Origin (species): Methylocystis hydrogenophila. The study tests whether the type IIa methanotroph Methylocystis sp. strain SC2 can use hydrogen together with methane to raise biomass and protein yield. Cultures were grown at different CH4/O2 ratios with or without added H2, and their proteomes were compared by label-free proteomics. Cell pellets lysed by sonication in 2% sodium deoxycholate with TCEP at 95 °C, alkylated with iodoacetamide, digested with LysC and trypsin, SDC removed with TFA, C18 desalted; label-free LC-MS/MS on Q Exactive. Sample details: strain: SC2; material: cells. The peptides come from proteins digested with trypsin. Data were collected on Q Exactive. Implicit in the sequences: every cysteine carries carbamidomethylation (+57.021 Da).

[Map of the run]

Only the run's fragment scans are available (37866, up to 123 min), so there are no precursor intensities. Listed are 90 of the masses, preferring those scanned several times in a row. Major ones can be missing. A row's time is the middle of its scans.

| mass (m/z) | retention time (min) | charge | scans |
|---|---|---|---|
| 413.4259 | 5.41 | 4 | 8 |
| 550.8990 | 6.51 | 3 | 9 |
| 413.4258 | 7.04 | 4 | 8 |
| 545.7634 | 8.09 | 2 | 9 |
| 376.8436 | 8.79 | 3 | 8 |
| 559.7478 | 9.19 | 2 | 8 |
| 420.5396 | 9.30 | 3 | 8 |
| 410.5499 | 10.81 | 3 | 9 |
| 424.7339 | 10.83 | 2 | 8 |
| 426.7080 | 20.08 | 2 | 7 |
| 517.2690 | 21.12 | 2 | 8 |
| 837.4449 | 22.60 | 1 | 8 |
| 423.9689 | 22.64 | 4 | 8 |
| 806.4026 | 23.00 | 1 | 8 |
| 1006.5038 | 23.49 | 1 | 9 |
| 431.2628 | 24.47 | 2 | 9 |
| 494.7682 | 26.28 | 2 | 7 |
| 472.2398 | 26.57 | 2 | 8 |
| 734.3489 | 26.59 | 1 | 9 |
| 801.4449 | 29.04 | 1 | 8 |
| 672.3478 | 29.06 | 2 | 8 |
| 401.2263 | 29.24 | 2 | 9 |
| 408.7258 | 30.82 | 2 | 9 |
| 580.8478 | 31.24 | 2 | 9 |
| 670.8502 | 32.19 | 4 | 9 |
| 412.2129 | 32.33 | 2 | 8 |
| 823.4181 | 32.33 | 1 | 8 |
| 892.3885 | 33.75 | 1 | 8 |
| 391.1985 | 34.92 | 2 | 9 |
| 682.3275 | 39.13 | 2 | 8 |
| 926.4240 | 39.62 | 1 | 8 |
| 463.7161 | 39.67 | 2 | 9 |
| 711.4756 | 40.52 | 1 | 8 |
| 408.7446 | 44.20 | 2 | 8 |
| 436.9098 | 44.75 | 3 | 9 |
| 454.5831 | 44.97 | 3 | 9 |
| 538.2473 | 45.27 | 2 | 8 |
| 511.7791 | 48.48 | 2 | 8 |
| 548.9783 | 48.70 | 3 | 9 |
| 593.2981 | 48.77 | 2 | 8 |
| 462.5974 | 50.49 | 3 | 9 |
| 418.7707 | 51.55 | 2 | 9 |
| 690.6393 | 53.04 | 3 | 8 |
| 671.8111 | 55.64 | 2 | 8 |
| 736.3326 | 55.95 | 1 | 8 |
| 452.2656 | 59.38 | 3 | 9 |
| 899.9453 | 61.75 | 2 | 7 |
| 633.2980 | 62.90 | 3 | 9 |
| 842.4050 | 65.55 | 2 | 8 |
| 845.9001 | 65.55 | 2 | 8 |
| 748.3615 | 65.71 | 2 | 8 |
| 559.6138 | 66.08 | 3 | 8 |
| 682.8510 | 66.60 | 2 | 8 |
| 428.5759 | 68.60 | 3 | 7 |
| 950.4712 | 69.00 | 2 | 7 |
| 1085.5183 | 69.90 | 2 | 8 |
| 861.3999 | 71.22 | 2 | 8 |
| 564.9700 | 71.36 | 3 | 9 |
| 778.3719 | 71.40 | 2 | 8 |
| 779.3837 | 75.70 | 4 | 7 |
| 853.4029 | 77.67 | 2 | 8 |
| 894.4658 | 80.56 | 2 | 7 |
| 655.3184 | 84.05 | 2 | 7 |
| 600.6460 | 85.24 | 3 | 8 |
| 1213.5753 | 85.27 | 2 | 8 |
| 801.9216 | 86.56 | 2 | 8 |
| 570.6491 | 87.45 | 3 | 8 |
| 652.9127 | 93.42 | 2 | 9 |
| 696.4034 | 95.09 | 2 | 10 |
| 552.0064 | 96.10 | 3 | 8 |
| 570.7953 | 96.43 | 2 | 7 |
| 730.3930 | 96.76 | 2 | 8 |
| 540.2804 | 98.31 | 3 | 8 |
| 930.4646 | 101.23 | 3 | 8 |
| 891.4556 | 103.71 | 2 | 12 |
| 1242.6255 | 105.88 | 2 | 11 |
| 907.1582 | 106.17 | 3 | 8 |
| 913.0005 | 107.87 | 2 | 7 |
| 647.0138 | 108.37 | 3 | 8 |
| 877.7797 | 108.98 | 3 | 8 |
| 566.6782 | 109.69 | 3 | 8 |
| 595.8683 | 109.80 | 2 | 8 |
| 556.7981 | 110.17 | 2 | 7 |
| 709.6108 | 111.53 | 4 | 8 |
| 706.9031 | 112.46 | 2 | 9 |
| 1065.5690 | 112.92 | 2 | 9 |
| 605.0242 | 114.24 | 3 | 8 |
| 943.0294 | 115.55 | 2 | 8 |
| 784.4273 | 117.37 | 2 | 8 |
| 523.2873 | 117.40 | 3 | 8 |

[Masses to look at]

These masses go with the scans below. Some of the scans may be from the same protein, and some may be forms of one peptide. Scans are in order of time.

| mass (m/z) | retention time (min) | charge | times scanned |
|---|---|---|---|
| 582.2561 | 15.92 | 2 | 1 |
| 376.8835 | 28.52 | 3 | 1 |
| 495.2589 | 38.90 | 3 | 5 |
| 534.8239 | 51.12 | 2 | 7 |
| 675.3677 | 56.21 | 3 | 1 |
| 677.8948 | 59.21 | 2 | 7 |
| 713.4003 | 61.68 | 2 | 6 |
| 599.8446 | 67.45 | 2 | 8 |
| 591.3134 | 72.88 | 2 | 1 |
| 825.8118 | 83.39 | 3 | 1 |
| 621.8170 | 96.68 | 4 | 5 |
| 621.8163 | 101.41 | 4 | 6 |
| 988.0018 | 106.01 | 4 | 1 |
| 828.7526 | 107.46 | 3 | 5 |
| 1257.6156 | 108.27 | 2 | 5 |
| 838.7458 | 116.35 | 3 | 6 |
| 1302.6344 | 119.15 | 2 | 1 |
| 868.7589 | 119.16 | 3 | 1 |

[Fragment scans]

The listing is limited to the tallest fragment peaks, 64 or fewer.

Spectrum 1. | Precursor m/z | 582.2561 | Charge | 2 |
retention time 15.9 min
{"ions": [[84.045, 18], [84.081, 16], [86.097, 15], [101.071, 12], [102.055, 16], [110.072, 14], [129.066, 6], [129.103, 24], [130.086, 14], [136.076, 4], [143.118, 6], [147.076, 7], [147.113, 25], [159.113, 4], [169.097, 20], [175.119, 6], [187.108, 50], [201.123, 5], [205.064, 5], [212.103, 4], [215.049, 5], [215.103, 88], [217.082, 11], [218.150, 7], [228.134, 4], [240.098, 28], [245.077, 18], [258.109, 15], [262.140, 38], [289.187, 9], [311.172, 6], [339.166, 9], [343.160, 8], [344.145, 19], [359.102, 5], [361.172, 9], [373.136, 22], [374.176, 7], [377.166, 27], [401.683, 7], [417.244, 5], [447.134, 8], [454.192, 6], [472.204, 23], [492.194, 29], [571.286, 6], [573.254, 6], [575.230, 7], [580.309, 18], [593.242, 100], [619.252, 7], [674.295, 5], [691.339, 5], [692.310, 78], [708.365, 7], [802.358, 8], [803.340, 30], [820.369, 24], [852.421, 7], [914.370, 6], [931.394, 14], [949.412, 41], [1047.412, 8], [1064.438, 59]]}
Leading candidate: VDEQVTDDDK
Chance of being right: 0.99
Close rivals: none in contention
Identified fragments: E-H2O immonium 84.045 | K-NH3 immonium 84.081 | Q immonium 101.071 | E immonium 102.055 | y1-H2O 129.103 | y1-NH3 130.086 | y1 147.113 | a2 187.108 | internal VT 201.123 | b2 215.103 | internal TD 217.082 | internal QV 228.134 | internal EQ-H2O 240.098 | internal DE 245.077 | internal EQ 258.109 | y2 262.140 | b3 344.145 | internal DEQ 373.136 | y3 377.166 | y7-H2O^2 401.683 | internal TDDD 447.134 | b4-H2O 454.192 | b4 472.204 | y4 492.194 | prec-H2O^2 573.254 | y5-H2O 575.230 | y5 593.242 | y6-H2O 674.295 | y6 692.310 | y7-H2O 802.358 | y7-NH3 803.340 | y7 820.369 | y8-H2O 931.394 | y8 949.412 | y9-NH3 1047.412 | y9 1064.438

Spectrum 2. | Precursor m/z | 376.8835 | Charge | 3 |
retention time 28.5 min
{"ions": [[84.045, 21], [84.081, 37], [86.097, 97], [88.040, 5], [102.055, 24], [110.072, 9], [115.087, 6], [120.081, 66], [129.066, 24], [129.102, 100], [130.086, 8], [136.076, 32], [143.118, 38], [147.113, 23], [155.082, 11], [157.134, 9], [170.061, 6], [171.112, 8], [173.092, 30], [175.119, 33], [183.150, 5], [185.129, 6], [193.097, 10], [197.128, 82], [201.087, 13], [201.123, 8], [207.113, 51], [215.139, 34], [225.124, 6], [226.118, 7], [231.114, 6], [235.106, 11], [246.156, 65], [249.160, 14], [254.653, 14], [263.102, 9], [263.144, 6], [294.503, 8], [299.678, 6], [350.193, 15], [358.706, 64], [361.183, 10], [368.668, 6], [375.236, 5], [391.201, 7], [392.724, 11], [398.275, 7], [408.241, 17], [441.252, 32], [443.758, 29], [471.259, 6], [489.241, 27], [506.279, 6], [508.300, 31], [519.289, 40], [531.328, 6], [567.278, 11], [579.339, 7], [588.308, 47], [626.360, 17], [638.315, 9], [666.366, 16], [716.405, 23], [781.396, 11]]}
Leading candidate: EIAVKVQDAR
Chance of being right: 0.99
Close rivals: none in contention
Identified fragments: E-H2O immonium 84.045 | K-NH3 immonium 84.081 | L/I immonium 86.097 | D immonium 88.040 | a1 102.055 | y1 175.119 | a2 215.139 | b2-H2O 225.124 | y2 246.156 | y6-NH3^2 350.193 | y6^2 358.706 | y3 361.183 | internal AVKV 398.275 | y7^2 408.241 | y8^2 443.758 | internal KVQD 471.259 | y4 489.241 | y5 588.308 | y6 716.405

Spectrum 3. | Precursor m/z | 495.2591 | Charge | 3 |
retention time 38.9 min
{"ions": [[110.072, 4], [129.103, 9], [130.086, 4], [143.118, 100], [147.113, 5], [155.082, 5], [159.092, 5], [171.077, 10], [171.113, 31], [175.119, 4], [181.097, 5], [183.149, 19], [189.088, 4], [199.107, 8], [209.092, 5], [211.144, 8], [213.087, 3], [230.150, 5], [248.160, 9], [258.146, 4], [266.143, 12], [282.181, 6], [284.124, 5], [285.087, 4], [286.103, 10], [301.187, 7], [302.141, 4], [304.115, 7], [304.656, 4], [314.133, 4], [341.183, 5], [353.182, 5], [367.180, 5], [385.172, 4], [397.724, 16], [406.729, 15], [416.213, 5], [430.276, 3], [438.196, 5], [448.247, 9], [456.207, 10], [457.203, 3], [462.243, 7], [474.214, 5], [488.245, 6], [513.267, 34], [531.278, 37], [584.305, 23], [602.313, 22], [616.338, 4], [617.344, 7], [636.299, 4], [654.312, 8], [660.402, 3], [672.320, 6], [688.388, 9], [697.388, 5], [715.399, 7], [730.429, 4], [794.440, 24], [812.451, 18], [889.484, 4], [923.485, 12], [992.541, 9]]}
Leading candidate: GLSTDPTPIAPGETK
Chance of being right: 0.99
Close rivals: none in contention
Identified fragments: y1-H2O 129.103 | y1-NH3 130.086 | a2 143.118 | y1 147.113 | internal PG 155.082 | internal ST-H2O 171.077 | b2 171.113 | internal PT-H2O 181.097 | internal PI-CO 183.149 | internal ST 189.088 | internal PT 199.107 | internal PI 211.144 | internal DP 213.087 | a3 230.150 | y2 248.160 | b3 258.146 | y5^2 266.143 | internal PIA 282.181 | internal PGE 284.124 | internal STD-H2O 286.103 | internal STD 304.115 | internal TDP 314.133 | b4-H2O 341.183 | internal PGET 385.172 | y8-H2O^2 397.724 | y8^2 406.729 | y4-H2O 416.213 | y9-H2O^2 448.247 | b5-H2O 456.207 | y5-H2O 513.267 | y5 531.278 | y6-H2O 584.305 | y6 602.313 | b7-H2O 654.312 | b7 672.320 | y7-H2O 697.388 | y7 715.399 | y8-H2O 794.440 | y8 812.451 | y10-H2O 992.541

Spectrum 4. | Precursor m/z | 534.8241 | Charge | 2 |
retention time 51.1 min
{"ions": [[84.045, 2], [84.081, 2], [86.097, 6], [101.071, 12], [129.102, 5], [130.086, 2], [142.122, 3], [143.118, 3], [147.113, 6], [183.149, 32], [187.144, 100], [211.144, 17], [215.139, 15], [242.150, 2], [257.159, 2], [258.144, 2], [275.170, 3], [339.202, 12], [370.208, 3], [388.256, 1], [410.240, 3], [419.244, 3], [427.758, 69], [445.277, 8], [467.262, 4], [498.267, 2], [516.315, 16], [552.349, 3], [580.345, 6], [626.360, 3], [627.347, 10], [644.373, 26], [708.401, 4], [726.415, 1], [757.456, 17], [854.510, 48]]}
Leading candidate: TIPLQAGLQK
Chance of being right: 0.99
Close rivals: none in contention
Identified fragments: Q-NH3 immonium 84.045 | K-NH3 immonium 84.081 | L/I immonium 86.097 | Q immonium 101.071 | y1-H2O 129.102 | y1-NH3 130.086 | y1 147.113 | internal IP-CO 183.149 | a2 187.144 | internal IP 211.144 | b2 215.139 | internal LQ 242.150 | y2-H2O 257.159 | y2-NH3 258.144 | y2 275.170 | internal PLQ 339.202 | internal LQAG 370.208 | y3 388.256 | internal PLQA 410.240 | y8-NH3^2 419.244 | y8^2 427.758 | y4 445.277 | internal PLQAG 467.262 | y5 516.315 | internal PLQAGL 580.345 | y6-NH3 627.347 | y6 644.373 | y7 757.456 | y8 854.510

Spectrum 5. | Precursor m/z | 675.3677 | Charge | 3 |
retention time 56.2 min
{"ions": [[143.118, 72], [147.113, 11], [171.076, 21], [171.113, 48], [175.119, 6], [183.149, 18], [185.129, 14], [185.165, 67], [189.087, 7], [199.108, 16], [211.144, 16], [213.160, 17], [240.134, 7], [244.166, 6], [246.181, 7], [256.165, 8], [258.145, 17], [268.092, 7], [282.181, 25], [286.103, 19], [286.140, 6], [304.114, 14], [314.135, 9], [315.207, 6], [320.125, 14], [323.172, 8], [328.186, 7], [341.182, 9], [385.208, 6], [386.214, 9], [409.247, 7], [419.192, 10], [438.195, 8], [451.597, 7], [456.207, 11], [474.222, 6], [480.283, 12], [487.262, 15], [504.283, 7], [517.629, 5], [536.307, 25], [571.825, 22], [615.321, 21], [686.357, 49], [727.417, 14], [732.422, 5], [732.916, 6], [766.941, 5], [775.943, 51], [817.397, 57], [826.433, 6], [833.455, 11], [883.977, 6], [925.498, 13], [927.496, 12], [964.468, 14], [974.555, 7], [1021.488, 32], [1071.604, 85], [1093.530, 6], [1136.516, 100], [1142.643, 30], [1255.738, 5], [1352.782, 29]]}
Relative to scan 3, this peptide measures about 540.33 Da heavier. Shared peaks include that scan's b2, b3 and y1. Shifted by that mass, divided by the ion's charge: scan 3's y5 to 1071.604 (y10 here), y5^2 to 536.307 (y10^2 here), y6 to 1142.643 (y11 here), y8 to 1352.782 (y13 here).
Leading candidate: GLSTDPTPIAPGETKEIAVK
Chance of being right: 0.99
Close rivals: none in contention
Identified fragments: a2 143.118 | y1 147.113 | internal ST-H2O 171.076 | b2 171.113 | internal PI-CO 183.149 | internal IA 185.129 | internal ST 189.087 | internal PT 199.108 | internal PI 211.144 | b3-H2O 240.134 | y2 246.181 | b3 258.145 | internal PIA 282.181 | internal STD-H2O 286.103 | internal STD 304.114 | internal TDP 314.135 | b4-H2O 341.182 | internal PTPI 409.247 | b5-H2O 456.207 | b5 474.222 | internal PTPIA 480.283 | y10^2 536.307 | y11^2 571.825 | y14^2 727.417 | y15-H2O^2 766.941 | y15^2 775.943 | y16^2 833.455 | y17^2 883.977 | y18^2 927.496 | y9 974.555 | y10 1071.604 | y11 1142.643 | y13 1352.782

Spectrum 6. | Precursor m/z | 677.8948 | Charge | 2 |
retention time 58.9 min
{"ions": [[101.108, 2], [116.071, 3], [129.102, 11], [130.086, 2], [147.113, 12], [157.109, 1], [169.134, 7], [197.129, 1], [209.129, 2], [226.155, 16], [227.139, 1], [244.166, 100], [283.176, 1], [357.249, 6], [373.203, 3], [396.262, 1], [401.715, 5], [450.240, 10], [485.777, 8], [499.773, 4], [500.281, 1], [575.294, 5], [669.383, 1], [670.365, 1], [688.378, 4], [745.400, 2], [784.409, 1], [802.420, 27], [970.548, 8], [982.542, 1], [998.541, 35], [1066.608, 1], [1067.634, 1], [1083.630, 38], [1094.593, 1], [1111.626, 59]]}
Leading candidate: RFAAEIGGPVIPK
Chance of being right: 0.99
Close rivals: none in contention
Identified fragments: K immonium 101.108 | y1-H2O 129.102 | y1-NH3 130.086 | y1 147.113 | internal PV-CO 169.134 | internal PV 197.129 | y2-H2O 226.155 | y2-NH3 227.139 | y2 244.166 | y3 357.249 | b7^2 373.203 | b8^2 401.715 | b9^2 450.240 | b10^2 499.773 | b5 575.294 | prec-NH3^2 669.383 | b6-H2O 670.365 | b6 688.378 | b7 745.400 | b8-H2O 784.409 | b8 802.420 | a10 970.548 | b10 998.541 | a11 1083.630 | b11-NH3 1094.593 | b11 1111.626

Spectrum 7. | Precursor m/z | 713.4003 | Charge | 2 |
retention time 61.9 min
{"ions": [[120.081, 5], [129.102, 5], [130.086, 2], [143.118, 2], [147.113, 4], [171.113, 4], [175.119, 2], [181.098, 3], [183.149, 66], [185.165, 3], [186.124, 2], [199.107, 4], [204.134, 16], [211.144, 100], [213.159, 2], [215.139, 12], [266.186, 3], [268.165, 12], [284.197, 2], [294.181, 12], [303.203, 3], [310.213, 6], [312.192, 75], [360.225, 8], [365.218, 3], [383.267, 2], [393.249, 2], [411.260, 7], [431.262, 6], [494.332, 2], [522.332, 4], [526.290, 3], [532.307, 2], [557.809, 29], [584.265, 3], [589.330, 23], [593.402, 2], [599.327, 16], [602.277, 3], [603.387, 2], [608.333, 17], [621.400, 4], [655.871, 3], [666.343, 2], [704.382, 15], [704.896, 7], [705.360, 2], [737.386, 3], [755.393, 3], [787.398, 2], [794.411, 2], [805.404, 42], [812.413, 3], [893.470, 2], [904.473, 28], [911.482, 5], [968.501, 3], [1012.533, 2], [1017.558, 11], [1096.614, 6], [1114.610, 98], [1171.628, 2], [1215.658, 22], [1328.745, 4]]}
Leading candidate: PLTPLVTDGTAGVGK
Chance of being right: 0.99
Close rivals: none in contention
Identified fragments: y1-H2O 129.102 | y1-NH3 130.086 | y1 147.113 | internal TP-CO 171.113 | internal TP-H2O 181.098 | a2 183.149 | internal LV-CO 185.165 | y2-H2O 186.124 | internal TP 199.107 | y2 204.134 | b2 211.144 | internal LV 213.159 | internal LT 215.139 | a3 284.197 | b3-H2O 294.181 | y3 303.203 | internal PLV 310.213 | b3 312.192 | y4 360.225 | internal TPLV 411.260 | y5 431.262 | a5 494.332 | b5 522.332 | internal PLVTD 526.290 | y6 532.307 | y12^2 557.809 | y7 589.330 | a6 593.402 | y13-H2O^2 599.327 | b6-H2O 603.387 | y13^2 608.333 | b6 621.400 | y14-H2O^2 655.871 | y9-H2O 787.398 | y9 805.404 | y10 904.473 | y11 1017.558 | y12 1114.610 | y13 1215.658 | y14 1328.745

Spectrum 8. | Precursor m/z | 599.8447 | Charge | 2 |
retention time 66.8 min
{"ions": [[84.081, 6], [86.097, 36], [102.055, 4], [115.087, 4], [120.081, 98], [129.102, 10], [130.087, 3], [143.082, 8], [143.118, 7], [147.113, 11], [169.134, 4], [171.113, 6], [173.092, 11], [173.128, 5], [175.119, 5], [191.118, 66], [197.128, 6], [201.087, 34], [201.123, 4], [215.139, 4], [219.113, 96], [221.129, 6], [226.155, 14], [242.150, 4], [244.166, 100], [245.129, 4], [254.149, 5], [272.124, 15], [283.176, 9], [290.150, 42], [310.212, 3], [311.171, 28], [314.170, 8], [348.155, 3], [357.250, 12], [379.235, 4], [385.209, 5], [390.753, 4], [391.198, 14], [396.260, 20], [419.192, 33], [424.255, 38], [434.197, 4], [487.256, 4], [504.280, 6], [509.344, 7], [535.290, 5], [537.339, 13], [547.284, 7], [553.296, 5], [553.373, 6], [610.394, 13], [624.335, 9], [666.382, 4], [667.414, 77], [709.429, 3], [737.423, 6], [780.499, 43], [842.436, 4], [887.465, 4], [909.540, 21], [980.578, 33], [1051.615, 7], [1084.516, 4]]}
Relative to scan 6, the neutral mass is about 156.10 Da lighter. Shared peaks include that scan's y1, y2 and y3. Shifted by that mass: scan 6's b5 to 419.192 (b4 here), b10 to 842.436 (b9 here).
Leading candidate: FAAEIGGPVIPK
Chance of being right: 0.99
Close rivals: none in contention
Identified fragments: K-NH3 immonium 84.081 | L/I immonium 86.097 | E immonium 102.055 | internal AA-CO 115.087 | F immonium 120.081 | y1-H2O 129.102 | y1-NH3 130.087 | internal AA 143.082 | internal IG-CO 143.118 | y1 147.113 | internal PV-CO 169.134 | internal IG 171.113 | internal AE-CO 173.092 | a2 191.118 | internal PV 197.128 | internal AE 201.087 | b2 219.113 | y2-H2O 226.155 | y2 244.166 | internal GPV 254.149 | internal AAE 272.124 | b3 290.150 | internal PVI 310.212 | internal GGPV 311.171 | internal AEI 314.170 | y3 357.250 | internal AAEI 385.209 | y8^2 390.753 | a4 391.198 | b4 419.192 | y5 553.373 | y6 610.394 | y7 667.414 | y8 780.499 | b9 842.436 | y9 909.540 | y10 980.578 | y11 1051.615

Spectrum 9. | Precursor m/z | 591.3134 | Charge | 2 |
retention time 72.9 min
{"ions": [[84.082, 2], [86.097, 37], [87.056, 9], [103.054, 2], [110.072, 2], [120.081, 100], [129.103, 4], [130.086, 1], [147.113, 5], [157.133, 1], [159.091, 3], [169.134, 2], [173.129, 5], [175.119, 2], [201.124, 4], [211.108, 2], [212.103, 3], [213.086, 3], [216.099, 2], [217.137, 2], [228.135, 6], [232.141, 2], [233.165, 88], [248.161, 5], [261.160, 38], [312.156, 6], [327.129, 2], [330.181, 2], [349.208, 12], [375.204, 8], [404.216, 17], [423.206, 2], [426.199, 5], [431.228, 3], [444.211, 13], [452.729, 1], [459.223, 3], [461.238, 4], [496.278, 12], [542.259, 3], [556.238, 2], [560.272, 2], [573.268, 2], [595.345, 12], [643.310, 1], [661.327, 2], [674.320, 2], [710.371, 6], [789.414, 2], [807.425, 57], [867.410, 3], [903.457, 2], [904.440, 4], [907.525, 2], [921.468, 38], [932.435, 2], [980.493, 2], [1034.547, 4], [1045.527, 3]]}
Leading candidate: FLNPDVFTTK
Chance of being right: 0.99
Close rivals: none in contention
Identified fragments: K-NH3 immonium 84.082 | L/I immonium 86.097 | N immonium 87.056 | F immonium 120.081 | y1-H2O 129.103 | y1-NH3 130.086 | y1 147.113 | internal NP 212.103 | internal PD 213.086 | internal LN 228.135 | a2 233.165 | y2 248.161 | b2 261.160 | internal PDV 312.156 | internal NPD 327.129 | y3 349.208 | b3 375.204 | y7^2 404.216 | internal NPDV 426.199 | y8-NH3^2 452.729 | internal PDVF 459.223 | y8^2 461.238 | y4 496.278 | internal PDVFT 560.272 | y5 595.345 | y6 710.371 | y7-H2O 789.414 | y7 807.425 | y8-H2O 903.457 | y8-NH3 904.440 | y8 921.468 | y9 1034.547

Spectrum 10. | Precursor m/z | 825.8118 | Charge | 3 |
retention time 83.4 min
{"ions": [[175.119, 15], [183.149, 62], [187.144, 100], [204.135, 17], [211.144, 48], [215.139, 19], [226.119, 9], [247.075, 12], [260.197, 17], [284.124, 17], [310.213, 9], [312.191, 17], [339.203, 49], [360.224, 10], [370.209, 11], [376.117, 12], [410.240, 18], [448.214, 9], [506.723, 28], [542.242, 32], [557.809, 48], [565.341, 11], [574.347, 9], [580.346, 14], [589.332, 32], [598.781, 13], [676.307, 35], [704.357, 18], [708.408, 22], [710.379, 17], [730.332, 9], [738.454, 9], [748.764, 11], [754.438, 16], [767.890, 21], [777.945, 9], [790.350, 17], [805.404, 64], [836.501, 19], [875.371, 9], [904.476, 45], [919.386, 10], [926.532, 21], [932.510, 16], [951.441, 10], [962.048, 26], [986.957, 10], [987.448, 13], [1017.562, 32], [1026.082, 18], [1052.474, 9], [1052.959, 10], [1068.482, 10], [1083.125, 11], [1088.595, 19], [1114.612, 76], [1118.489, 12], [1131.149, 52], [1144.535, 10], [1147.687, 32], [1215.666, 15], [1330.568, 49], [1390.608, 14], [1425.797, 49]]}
Relative to scan 7, this peptide measures about 1049.63 Da heavier. The peaks in common include scan 7's y4, y7, y9, y10, y11, y12, y12^2 and y13.
Leading candidate: TIPLQAGLQKPLTPLVTDGTAGVGK
Chance of being right: 0.99
Close rivals: none in contention
Identified fragments: internal IP-CO 183.149 | a2 187.144 | y2 204.135 | internal IP 211.144 | b2 215.139 | internal PLV 310.213 | b3 312.191 | internal PLQ 339.203 | y4 360.224 | internal LQAG 370.209 | internal PLQA 410.240 | y12^2 557.809 | b11-H2O^2 565.341 | b11^2 574.347 | internal PLQAGL 580.346 | y7 589.332 | y8 704.357 | y23^3 754.438 | y9 805.404 | y10 904.476 | y19^2 926.532 | y20^2 962.048 | y11 1017.562 | y21^2 1026.082 | y12 1114.612 | y23^2 1131.149 | b11 1147.687 | y13 1215.666 | y15 1425.797

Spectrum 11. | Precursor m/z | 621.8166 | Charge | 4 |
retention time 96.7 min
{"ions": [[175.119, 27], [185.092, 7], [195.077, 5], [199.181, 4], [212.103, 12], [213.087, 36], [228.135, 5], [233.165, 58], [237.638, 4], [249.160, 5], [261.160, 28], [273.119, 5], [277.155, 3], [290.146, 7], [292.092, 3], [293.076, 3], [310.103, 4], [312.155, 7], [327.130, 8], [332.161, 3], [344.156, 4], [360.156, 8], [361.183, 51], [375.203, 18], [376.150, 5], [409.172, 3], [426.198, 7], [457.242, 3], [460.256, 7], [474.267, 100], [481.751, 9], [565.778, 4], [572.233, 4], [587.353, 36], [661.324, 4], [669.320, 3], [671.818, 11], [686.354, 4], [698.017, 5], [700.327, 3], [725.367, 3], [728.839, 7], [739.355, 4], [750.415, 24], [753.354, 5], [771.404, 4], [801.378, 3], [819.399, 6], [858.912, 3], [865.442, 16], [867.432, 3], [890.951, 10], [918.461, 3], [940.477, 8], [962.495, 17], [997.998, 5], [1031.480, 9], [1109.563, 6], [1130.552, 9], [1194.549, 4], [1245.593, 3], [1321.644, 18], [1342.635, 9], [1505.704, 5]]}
Leading candidate: FLNPDVFTTKPDFPDYLLADR
Chance of being right: 0.99
Close rivals: none in contention
Identified fragments: y1 175.119 | internal PD-CO 185.092 | internal NP 212.103 | internal PD 213.087 | internal LN 228.135 | a2 233.165 | y4^2 237.638 | internal YL-CO 249.160 | b2 261.160 | y2-NH3 273.119 | internal YL 277.155 | y2 290.146 | internal PDV 312.155 | internal NPD 327.130 | y3-NH3 344.156 | internal PDF 360.156 | y3 361.183 | b3 375.203 | internal PDY 376.150 | internal NPDV 426.198 | y4-NH3 457.242 | y4 474.267 | y8^2 481.751 | internal PDFPD 572.233 | y5 587.353 | y11^2 661.324 | b6-NH3 669.320 | b6 686.354 | y12^2 725.367 | y6 750.415 | b15-H2O^2 858.912 | y7 865.442 | y15-H2O^2 890.951 | y16-H2O^2 940.477 | y8 962.495 | y17-H2O^2 997.998 | y9 1109.563 | y11 1321.644

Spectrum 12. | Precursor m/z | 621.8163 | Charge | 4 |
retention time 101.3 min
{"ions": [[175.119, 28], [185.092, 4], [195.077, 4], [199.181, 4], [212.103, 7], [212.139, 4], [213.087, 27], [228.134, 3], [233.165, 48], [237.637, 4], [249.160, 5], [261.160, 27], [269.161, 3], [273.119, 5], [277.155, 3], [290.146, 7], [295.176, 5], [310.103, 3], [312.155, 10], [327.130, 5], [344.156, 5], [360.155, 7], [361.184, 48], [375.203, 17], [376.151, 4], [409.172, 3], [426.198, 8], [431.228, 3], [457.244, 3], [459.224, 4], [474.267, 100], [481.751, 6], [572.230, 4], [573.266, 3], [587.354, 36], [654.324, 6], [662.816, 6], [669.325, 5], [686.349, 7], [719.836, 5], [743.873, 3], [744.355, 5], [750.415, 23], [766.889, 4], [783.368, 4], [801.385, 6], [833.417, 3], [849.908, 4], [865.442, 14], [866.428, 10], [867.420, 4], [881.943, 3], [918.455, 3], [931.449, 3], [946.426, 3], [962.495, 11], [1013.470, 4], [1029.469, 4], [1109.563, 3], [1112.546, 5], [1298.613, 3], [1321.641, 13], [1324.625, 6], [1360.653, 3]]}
The same precursor as scan 11, but 5 min later. Recurring here: scan 11's y4^2, y5, y6, y7, y8, y8^2, y9 and y11.
Leading candidate: FLNPDVFTTKPDFPDYLLADR
Chance of being right: 0.99
Close rivals: none in contention
Identified fragments: y1 175.119 | internal PD-CO 185.092 | internal NP 212.103 | internal PD 213.087 | internal LN 228.134 | a2 233.165 | y4^2 237.637 | internal YL-CO 249.160 | b2 261.160 | y2-NH3 273.119 | internal YL 277.155 | y2 290.146 | internal PDV 312.155 | internal NPD 327.130 | y3-NH3 344.156 | internal PDF 360.155 | y3 361.184 | b3 375.203 | internal PDY 376.151 | internal NPDV 426.198 | y4-NH3 457.244 | internal PDVF 459.224 | y4 474.267 | y8^2 481.751 | y5 587.354 | b6-NH3 669.325 | b6 686.349 | y6 750.415 | y13-H2O^2 766.889 | b7 833.417 | y7 865.442 | y8 962.495 | y9 1109.563 | y19^2 1112.546 | y11 1321.641

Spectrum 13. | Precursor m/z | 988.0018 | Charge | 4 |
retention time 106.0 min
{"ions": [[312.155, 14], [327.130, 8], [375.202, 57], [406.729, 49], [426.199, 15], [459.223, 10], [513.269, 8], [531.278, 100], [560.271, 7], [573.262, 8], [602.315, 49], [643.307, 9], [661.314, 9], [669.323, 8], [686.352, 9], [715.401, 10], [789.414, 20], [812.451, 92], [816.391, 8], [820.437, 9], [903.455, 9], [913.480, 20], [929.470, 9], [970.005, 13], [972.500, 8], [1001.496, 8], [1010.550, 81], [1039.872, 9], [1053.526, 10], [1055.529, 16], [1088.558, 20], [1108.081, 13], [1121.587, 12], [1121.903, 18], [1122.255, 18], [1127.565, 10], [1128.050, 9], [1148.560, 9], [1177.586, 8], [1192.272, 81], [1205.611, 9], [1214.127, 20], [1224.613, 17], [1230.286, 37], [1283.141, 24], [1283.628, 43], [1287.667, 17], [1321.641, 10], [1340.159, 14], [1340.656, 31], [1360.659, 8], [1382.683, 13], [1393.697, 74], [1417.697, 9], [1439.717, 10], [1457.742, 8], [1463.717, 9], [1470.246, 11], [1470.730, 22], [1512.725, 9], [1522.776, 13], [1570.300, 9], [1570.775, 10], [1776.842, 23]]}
Relative to scan 11, the neutral mass is about 1464.74 Da heavier. The peaks in common include scan 11's b3 and b6. Shifted by that mass, divided by the ion's charge: scan 11's y4^2 to 970.005 (y19^2 here), y8^2 to 1214.127 (y23^2 here), y11^2 to 1393.697 (y26^2 here), y12^2 to 1457.742 (y27^2 here).
Leading candidate: FLNPDVFTTKPDFPDYLLADRGLSTDPTPIAPGETK
Chance of being right: 0.90
Close rivals: none in contention
Identified fragments: internal PDV 312.155 | internal NPD 327.130 | b3 375.202 | y8^2 406.729 | internal NPDV 426.199 | internal PDVF 459.223 | y5-H2O 513.269 | y5 531.278 | internal PDVFT 560.271 | y6 602.315 | b6-NH3 669.323 | b6 686.352 | y7 715.401 | y8 812.451 | b7-NH3 816.391 | y16^2 820.437 | y18^2 913.480 | y26^3 929.470 | y19^2 970.005 | y10 1010.550 | b18-H2O^2 1053.526 | y30^3 1088.558 | y21^2 1108.081 | y31^3 1121.587 | y33^3 1192.272 | y23-NH3^2 1205.611 | y23^2 1214.127 | b21-H2O^2 1224.613 | y34^3 1230.286 | y24^2 1287.667 | y26^2 1393.697 | y27^2 1457.742 | b26^2 1470.246 | b13 1522.776

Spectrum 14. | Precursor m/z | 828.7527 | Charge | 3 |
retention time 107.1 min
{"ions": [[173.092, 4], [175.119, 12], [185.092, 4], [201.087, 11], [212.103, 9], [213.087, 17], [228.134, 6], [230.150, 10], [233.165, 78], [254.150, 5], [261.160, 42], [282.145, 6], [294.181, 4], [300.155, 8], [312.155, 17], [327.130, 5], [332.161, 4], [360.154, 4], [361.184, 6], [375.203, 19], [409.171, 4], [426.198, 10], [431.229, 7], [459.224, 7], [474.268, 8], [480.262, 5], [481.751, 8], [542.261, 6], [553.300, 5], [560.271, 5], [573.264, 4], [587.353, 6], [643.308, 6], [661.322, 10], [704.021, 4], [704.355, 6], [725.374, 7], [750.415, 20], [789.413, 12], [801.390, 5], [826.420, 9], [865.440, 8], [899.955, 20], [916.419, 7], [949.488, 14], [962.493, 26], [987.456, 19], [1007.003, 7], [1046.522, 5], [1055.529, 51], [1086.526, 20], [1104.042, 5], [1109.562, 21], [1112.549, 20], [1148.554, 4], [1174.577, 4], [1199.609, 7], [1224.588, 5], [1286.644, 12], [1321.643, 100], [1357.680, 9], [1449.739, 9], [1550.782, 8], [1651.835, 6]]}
Same neutral mass as scan 12, in a different charge state, but 6 min later. The peaks in common include that scan's y5, y6, y7, y8, y8^2, y9, y11 and y19^2.
Leading candidate: FLNPDVFTTKPDFPDYLLADR
Chance of being right: 0.99
Close rivals: none in contention
Identified fragments: y1 175.119 | internal PD-CO 185.092 | internal NP 212.103 | internal PD 213.087 | internal LN 228.134 | internal TK 230.150 | a2 233.165 | b2 261.160 | y5^2 294.181 | internal LAD 300.155 | internal PDV 312.155 | internal NPD 327.130 | internal PDF 360.154 | y3 361.184 | b3 375.203 | internal NPDV 426.198 | internal PDVF 459.224 | y4 474.268 | y8^2 481.751 | internal PDVFT 560.271 | y5 587.353 | y11^2 661.322 | y18^3 704.021 | y18^3 M+1 704.355 | y12^2 725.374 | y6 750.415 | y14^2 826.420 | y7 865.440 | y15^2 899.955 | y16^2 949.488 | y8 962.493 | y17^2 1007.003 | y18-H2O^2 1046.522 | y18^2 1055.529 | y19-NH3^2 1104.042 | y9 1109.562 | y19^2 1112.549 | y10 1224.588 | y11 1321.643 | b12-H2O 1357.680 | y12 1449.739 | y13 1550.782 | y14 1651.835

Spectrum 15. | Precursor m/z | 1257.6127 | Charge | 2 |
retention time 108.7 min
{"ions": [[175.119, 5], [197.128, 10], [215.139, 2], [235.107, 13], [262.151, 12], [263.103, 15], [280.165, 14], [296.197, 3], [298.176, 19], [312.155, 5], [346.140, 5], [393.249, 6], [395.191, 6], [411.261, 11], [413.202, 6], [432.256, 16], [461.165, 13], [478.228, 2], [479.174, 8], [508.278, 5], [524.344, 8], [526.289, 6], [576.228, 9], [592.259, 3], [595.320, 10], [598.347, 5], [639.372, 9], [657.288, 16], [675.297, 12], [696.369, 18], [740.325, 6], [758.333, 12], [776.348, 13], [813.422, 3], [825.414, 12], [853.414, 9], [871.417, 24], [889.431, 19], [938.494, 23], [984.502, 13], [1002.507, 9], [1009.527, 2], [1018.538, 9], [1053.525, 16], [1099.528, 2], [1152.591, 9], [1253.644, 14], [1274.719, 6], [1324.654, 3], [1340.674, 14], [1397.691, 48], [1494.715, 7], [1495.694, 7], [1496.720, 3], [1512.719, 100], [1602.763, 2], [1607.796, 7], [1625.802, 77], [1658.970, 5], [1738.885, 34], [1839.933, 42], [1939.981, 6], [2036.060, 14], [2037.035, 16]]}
Leading candidate: DFTDPVTLLDGSTVDLETYGISR
Chance of being right: 0.99
Close rivals: none in contention
Identified fragments: y1 175.119 | internal PV 197.128 | internal TL 215.139 | a2 235.107 | y2 262.151 | b2 263.103 | internal PVT-H2O 280.165 | internal PVT 298.176 | internal DPV 312.155 | b3-H2O 346.140 | internal PVTL 411.261 | internal TDPV 413.202 | y4 432.256 | b4-H2O 461.165 | b4 479.174 | internal PVTLL 524.344 | b5 576.228 | y5 595.320 | internal PVTLLD 639.372 | b6-H2O 657.288 | b6 675.297 | y6 696.369 | b7-H2O 758.333 | b7 776.348 | y7 825.414 | b8-H2O 871.417 | b8 889.431 | y8 938.494 | b9-H2O 984.502 | b9 1002.507 | y19-H2O^2 1009.527 | y19^2 1018.538 | y9 1053.525 | b10-H2O 1099.528 | y10 1152.591 | y11 1253.644 | y12 1340.674 | y13 1397.691 | y14-H2O 1494.715 | y14-NH3 1495.694 | y14 1512.719 | y15-H2O 1607.796 | y15 1625.802 | y16 1738.885 | y17 1839.933 | y19 2036.060

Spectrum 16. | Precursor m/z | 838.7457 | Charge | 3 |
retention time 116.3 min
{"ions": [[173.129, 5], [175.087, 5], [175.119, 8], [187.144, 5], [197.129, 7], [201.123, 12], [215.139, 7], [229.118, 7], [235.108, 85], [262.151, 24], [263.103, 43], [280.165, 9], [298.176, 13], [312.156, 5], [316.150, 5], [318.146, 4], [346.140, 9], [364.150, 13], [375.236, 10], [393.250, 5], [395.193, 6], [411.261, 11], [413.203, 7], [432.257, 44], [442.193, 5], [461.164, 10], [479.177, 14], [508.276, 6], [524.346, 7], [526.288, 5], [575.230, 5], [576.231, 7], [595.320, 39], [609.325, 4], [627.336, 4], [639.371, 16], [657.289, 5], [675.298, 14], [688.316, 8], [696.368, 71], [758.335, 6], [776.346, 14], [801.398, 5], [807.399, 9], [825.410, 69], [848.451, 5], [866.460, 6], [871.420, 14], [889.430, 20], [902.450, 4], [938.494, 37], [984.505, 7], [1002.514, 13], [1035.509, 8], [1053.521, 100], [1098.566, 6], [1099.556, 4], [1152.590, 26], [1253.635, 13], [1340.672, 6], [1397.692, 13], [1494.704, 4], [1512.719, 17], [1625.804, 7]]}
Same neutral mass as scan 15, in a different charge state, but 8 min later. Recurring here: scan 15's y8, y9, y10, y11, y12, y13, y14 and y15.
Leading candidate: DFTDPVTLLDGSTVDLETYGISR
Chance of being right: 0.99
Close rivals: none in contention
Identified fragments: internal VT-CO 173.129 | y1 175.119 | internal TL-CO 187.144 | internal PV 197.129 | internal VT 201.123 | internal TL 215.139 | internal LD 229.118 | a2 235.108 | y2 262.151 | b2 263.103 | internal PVT-H2O 280.165 | internal PVT 298.176 | internal DPV 312.156 | internal TVD 316.150 | b3-H2O 346.140 | b3 364.150 | y3 375.236 | internal PVTL 411.261 | internal TDPV 413.203 | y4 432.257 | b4-H2O 461.164 | b4 479.177 | internal PVTLL 524.346 | b5 576.231 | y5 595.320 | internal PVTLLD 639.371 | b6-H2O 657.289 | b6 675.298 | y6 696.368 | b7-H2O 758.335 | b7 776.346 | y7-H2O 807.399 | y7 825.410 | b8-H2O 871.420 | b8 889.430 | y8 938.494 | b9-H2O 984.505 | b9 1002.514 | y9-H2O 1035.509 | y9 1053.521 | y10 1152.590 | y11 1253.635 | y12 1340.672 | y13 1397.692 | y14-H2O 1494.704 | y14 1512.719 | y15 1625.804

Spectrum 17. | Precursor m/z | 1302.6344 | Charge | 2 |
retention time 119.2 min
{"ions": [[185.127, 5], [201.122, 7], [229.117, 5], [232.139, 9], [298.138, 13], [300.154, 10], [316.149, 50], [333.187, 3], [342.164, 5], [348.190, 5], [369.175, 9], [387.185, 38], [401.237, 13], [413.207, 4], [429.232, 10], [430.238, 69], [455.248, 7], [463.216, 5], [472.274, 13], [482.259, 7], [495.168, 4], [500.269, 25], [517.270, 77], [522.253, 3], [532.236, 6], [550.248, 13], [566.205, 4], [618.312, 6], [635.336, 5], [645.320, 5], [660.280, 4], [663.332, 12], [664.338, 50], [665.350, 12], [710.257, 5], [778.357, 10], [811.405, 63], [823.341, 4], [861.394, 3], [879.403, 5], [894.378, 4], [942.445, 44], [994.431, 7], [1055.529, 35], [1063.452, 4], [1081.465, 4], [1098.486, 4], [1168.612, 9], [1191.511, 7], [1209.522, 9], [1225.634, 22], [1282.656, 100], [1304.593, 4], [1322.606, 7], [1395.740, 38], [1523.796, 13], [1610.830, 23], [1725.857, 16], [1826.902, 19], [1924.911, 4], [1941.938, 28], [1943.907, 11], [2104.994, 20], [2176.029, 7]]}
Leading candidate: LSDLAYDTDSQIGGLLMFFSPTGR
Chance of being right: 0.99
Close rivals: none in contention
Identified fragments: internal LA 185.127 | b2 201.122 | internal DL 229.117 | y2 232.139 | b3-H2O 298.138 | internal DLA 300.154 | b3 316.149 | y3 333.187 | internal LAY 348.190 | internal SDLA 387.185 | a4 401.237 | b4 429.232 | y4 430.238 | internal DLAY 463.216 | a5 472.274 | b5-H2O 482.259 | internal YDTD 495.168 | b5 500.269 | y5 517.270 | a6 635.336 | b6-H2O 645.320 | b6 663.332 | y6 664.338 | b7 778.357 | y7 811.405 | b8-H2O 861.394 | b8 879.403 | y8 942.445 | b9 994.431 | y9 1055.529 | b10-H2O 1063.452 | b10 1081.465 | y10 1168.612 | b11-H2O 1191.511 | b11 1209.522 | y11 1225.634 | y12 1282.656 | b12-H2O 1304.593 | b12 1322.606 | y13 1395.740 | y14 1523.796 | y15 1610.830 | y16 1725.857 | y17 1826.902 | y18-NH3 1924.911 | y18 1941.938 | y19 2104.994 | y20 2176.029

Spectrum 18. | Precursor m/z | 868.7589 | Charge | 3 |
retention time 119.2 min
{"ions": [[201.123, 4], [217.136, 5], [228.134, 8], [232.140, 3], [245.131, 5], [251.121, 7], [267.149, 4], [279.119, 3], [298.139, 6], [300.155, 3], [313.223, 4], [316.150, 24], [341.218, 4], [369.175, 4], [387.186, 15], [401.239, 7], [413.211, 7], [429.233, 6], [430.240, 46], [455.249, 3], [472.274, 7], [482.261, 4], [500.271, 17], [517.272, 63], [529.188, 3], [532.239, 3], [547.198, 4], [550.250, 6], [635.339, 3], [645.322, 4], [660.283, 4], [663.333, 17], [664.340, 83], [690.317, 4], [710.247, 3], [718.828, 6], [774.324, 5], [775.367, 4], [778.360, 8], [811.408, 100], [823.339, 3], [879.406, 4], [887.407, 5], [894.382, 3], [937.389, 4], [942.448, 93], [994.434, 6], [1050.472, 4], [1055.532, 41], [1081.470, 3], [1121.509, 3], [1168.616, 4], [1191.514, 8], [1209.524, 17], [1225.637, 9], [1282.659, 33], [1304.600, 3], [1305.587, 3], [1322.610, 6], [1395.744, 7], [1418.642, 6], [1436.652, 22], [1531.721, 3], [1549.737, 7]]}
Same neutral mass as scan 17, in a different charge state and at about the same time. Shared peaks include scan 17's y6, y7, y8, y9, y10, y11, y12 and y13.
Leading candidate: LSDLAYDTDSQIGGLLMFFSPTGR
Chance of being right: 0.99
Close rivals: none in contention
Identified fragments: b2 201.123 | internal LM-CO 217.136 | internal IGG 228.134 | y2 232.140 | internal LM 245.131 | b3-H2O 298.139 | internal DLA 300.155 | b3 316.150 | internal IGGL 341.218 | internal SDLA 387.186 | a4 401.239 | y4-NH3 413.211 | b4 429.233 | y4 430.240 | a5 472.274 | b5-H2O 482.261 | b5 500.271 | y5 517.272 | a6 635.339 | b6-H2O 645.322 | b6 663.333 | y6 664.340 | b7 778.360 | y7 811.408 | b8 879.406 | y8 942.448 | b9 994.434 | y9 1055.532 | b10 1081.470 | y10 1168.616 | b11-H2O 1191.514 | b11 1209.524 | y11 1225.637 | y12 1282.659 | b12-H2O 1304.600 | b12-NH3 1305.587 | b12 1322.610 | y13 1395.744 | b14-H2O 1418.642 | b14 1436.652 | b15-H2O 1531.721 | b15 1549.737

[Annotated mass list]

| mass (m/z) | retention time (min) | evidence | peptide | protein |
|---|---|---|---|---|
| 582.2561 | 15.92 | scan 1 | VDEQVTDDDK | Methane monooxygenase/ammonia monooxygenase subunit B (A0ABX6EKH0) |
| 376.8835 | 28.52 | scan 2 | EIAVKVQDAR | Methane monooxygenase/ammonia monooxygenase subunit B (A0ABX6EKH0) |
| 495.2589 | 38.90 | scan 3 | GLSTDPTPIAPGETK | Methane monooxygenase/ammonia monooxygenase subunit B (A0ABX6EKH0) |
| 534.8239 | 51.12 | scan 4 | TIPLQAGLQK | Methane monooxygenase/ammonia monooxygenase subunit B (A0ABX6EKH0) |
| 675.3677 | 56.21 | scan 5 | GLSTDPTPIAPGETKEIAVK | Methane monooxygenase/ammonia monooxygenase subunit B (A0ABX6EKH0) |
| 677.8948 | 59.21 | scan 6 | RFAAEIGGPVIPK | Methane monooxygenase/ammonia monooxygenase subunit B (A0ABX6EKH0) |
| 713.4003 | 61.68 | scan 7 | PLTPLVTDGTAGVGK | Methane monooxygenase/ammonia monooxygenase subunit B (A0ABX6EKH0) |
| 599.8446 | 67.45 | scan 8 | FAAEIGGPVIPK | Methane monooxygenase/ammonia monooxygenase subunit B (A0ABX6EKH0) |
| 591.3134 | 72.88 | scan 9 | FLNPDVFTTK | Methane monooxygenase/ammonia monooxygenase subunit B (A0ABX6EKH0) |
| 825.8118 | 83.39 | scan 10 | TIPLQAGLQKPLTPLVTDGTAGVGK | Methane monooxygenase/ammonia monooxygenase subunit B (A0ABX6EKH0) |
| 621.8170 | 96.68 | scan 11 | FLNPDVFTTKPDFPDYLLADR | Methane monooxygenase/ammonia monooxygenase subunit B (A0ABX6EKH0) |
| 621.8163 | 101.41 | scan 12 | FLNPDVFTTKPDFPDYLLADR | Methane monooxygenase/ammonia monooxygenase subunit B (A0ABX6EKH0) |
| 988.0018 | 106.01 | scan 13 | FLNPDVFTTKPDFPDYLLADRGLSTDPTPIAPGETK | Methane monooxygenase/ammonia monooxygenase subunit B (A0ABX6EKH0) |
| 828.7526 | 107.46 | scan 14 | FLNPDVFTTKPDFPDYLLADR | Methane monooxygenase/ammonia monooxygenase subunit B (A0ABX6EKH0) |
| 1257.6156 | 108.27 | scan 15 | DFTDPVTLLDGSTVDLETYGISR | Methane monooxygenase/ammonia monooxygenase subunit B (A0ABX6EKH0) |
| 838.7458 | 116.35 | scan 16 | DFTDPVTLLDGSTVDLETYGISR | Methane monooxygenase/ammonia monooxygenase subunit B (A0ABX6EKH0) |
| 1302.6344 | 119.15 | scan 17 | LSDLAYDTDSQIGGLLMFFSPTGR | Methane monooxygenase/ammonia monooxygenase subunit B (A0ABX6EKH0) |
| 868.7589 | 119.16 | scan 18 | LSDLAYDTDSQIGGLLMFFSPTGR | Methane monooxygenase/ammonia monooxygenase subunit B (A0ABX6EKH0) |

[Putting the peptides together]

- Scans 1, 2, 3, 4, 5, 6, 7, 8, 9, 10, 11, 12, 13, 14, 15, 16, 17 and 18: 14 peptides of Methane monooxygenase/ammonia monooxygenase subunit B (F7D13_05015, A0ABX6EKH0, Methylocystis rosea). These scans cover residues 161-183, 220-229, 257-281, 326-371 and 377-413 of its 420 residues.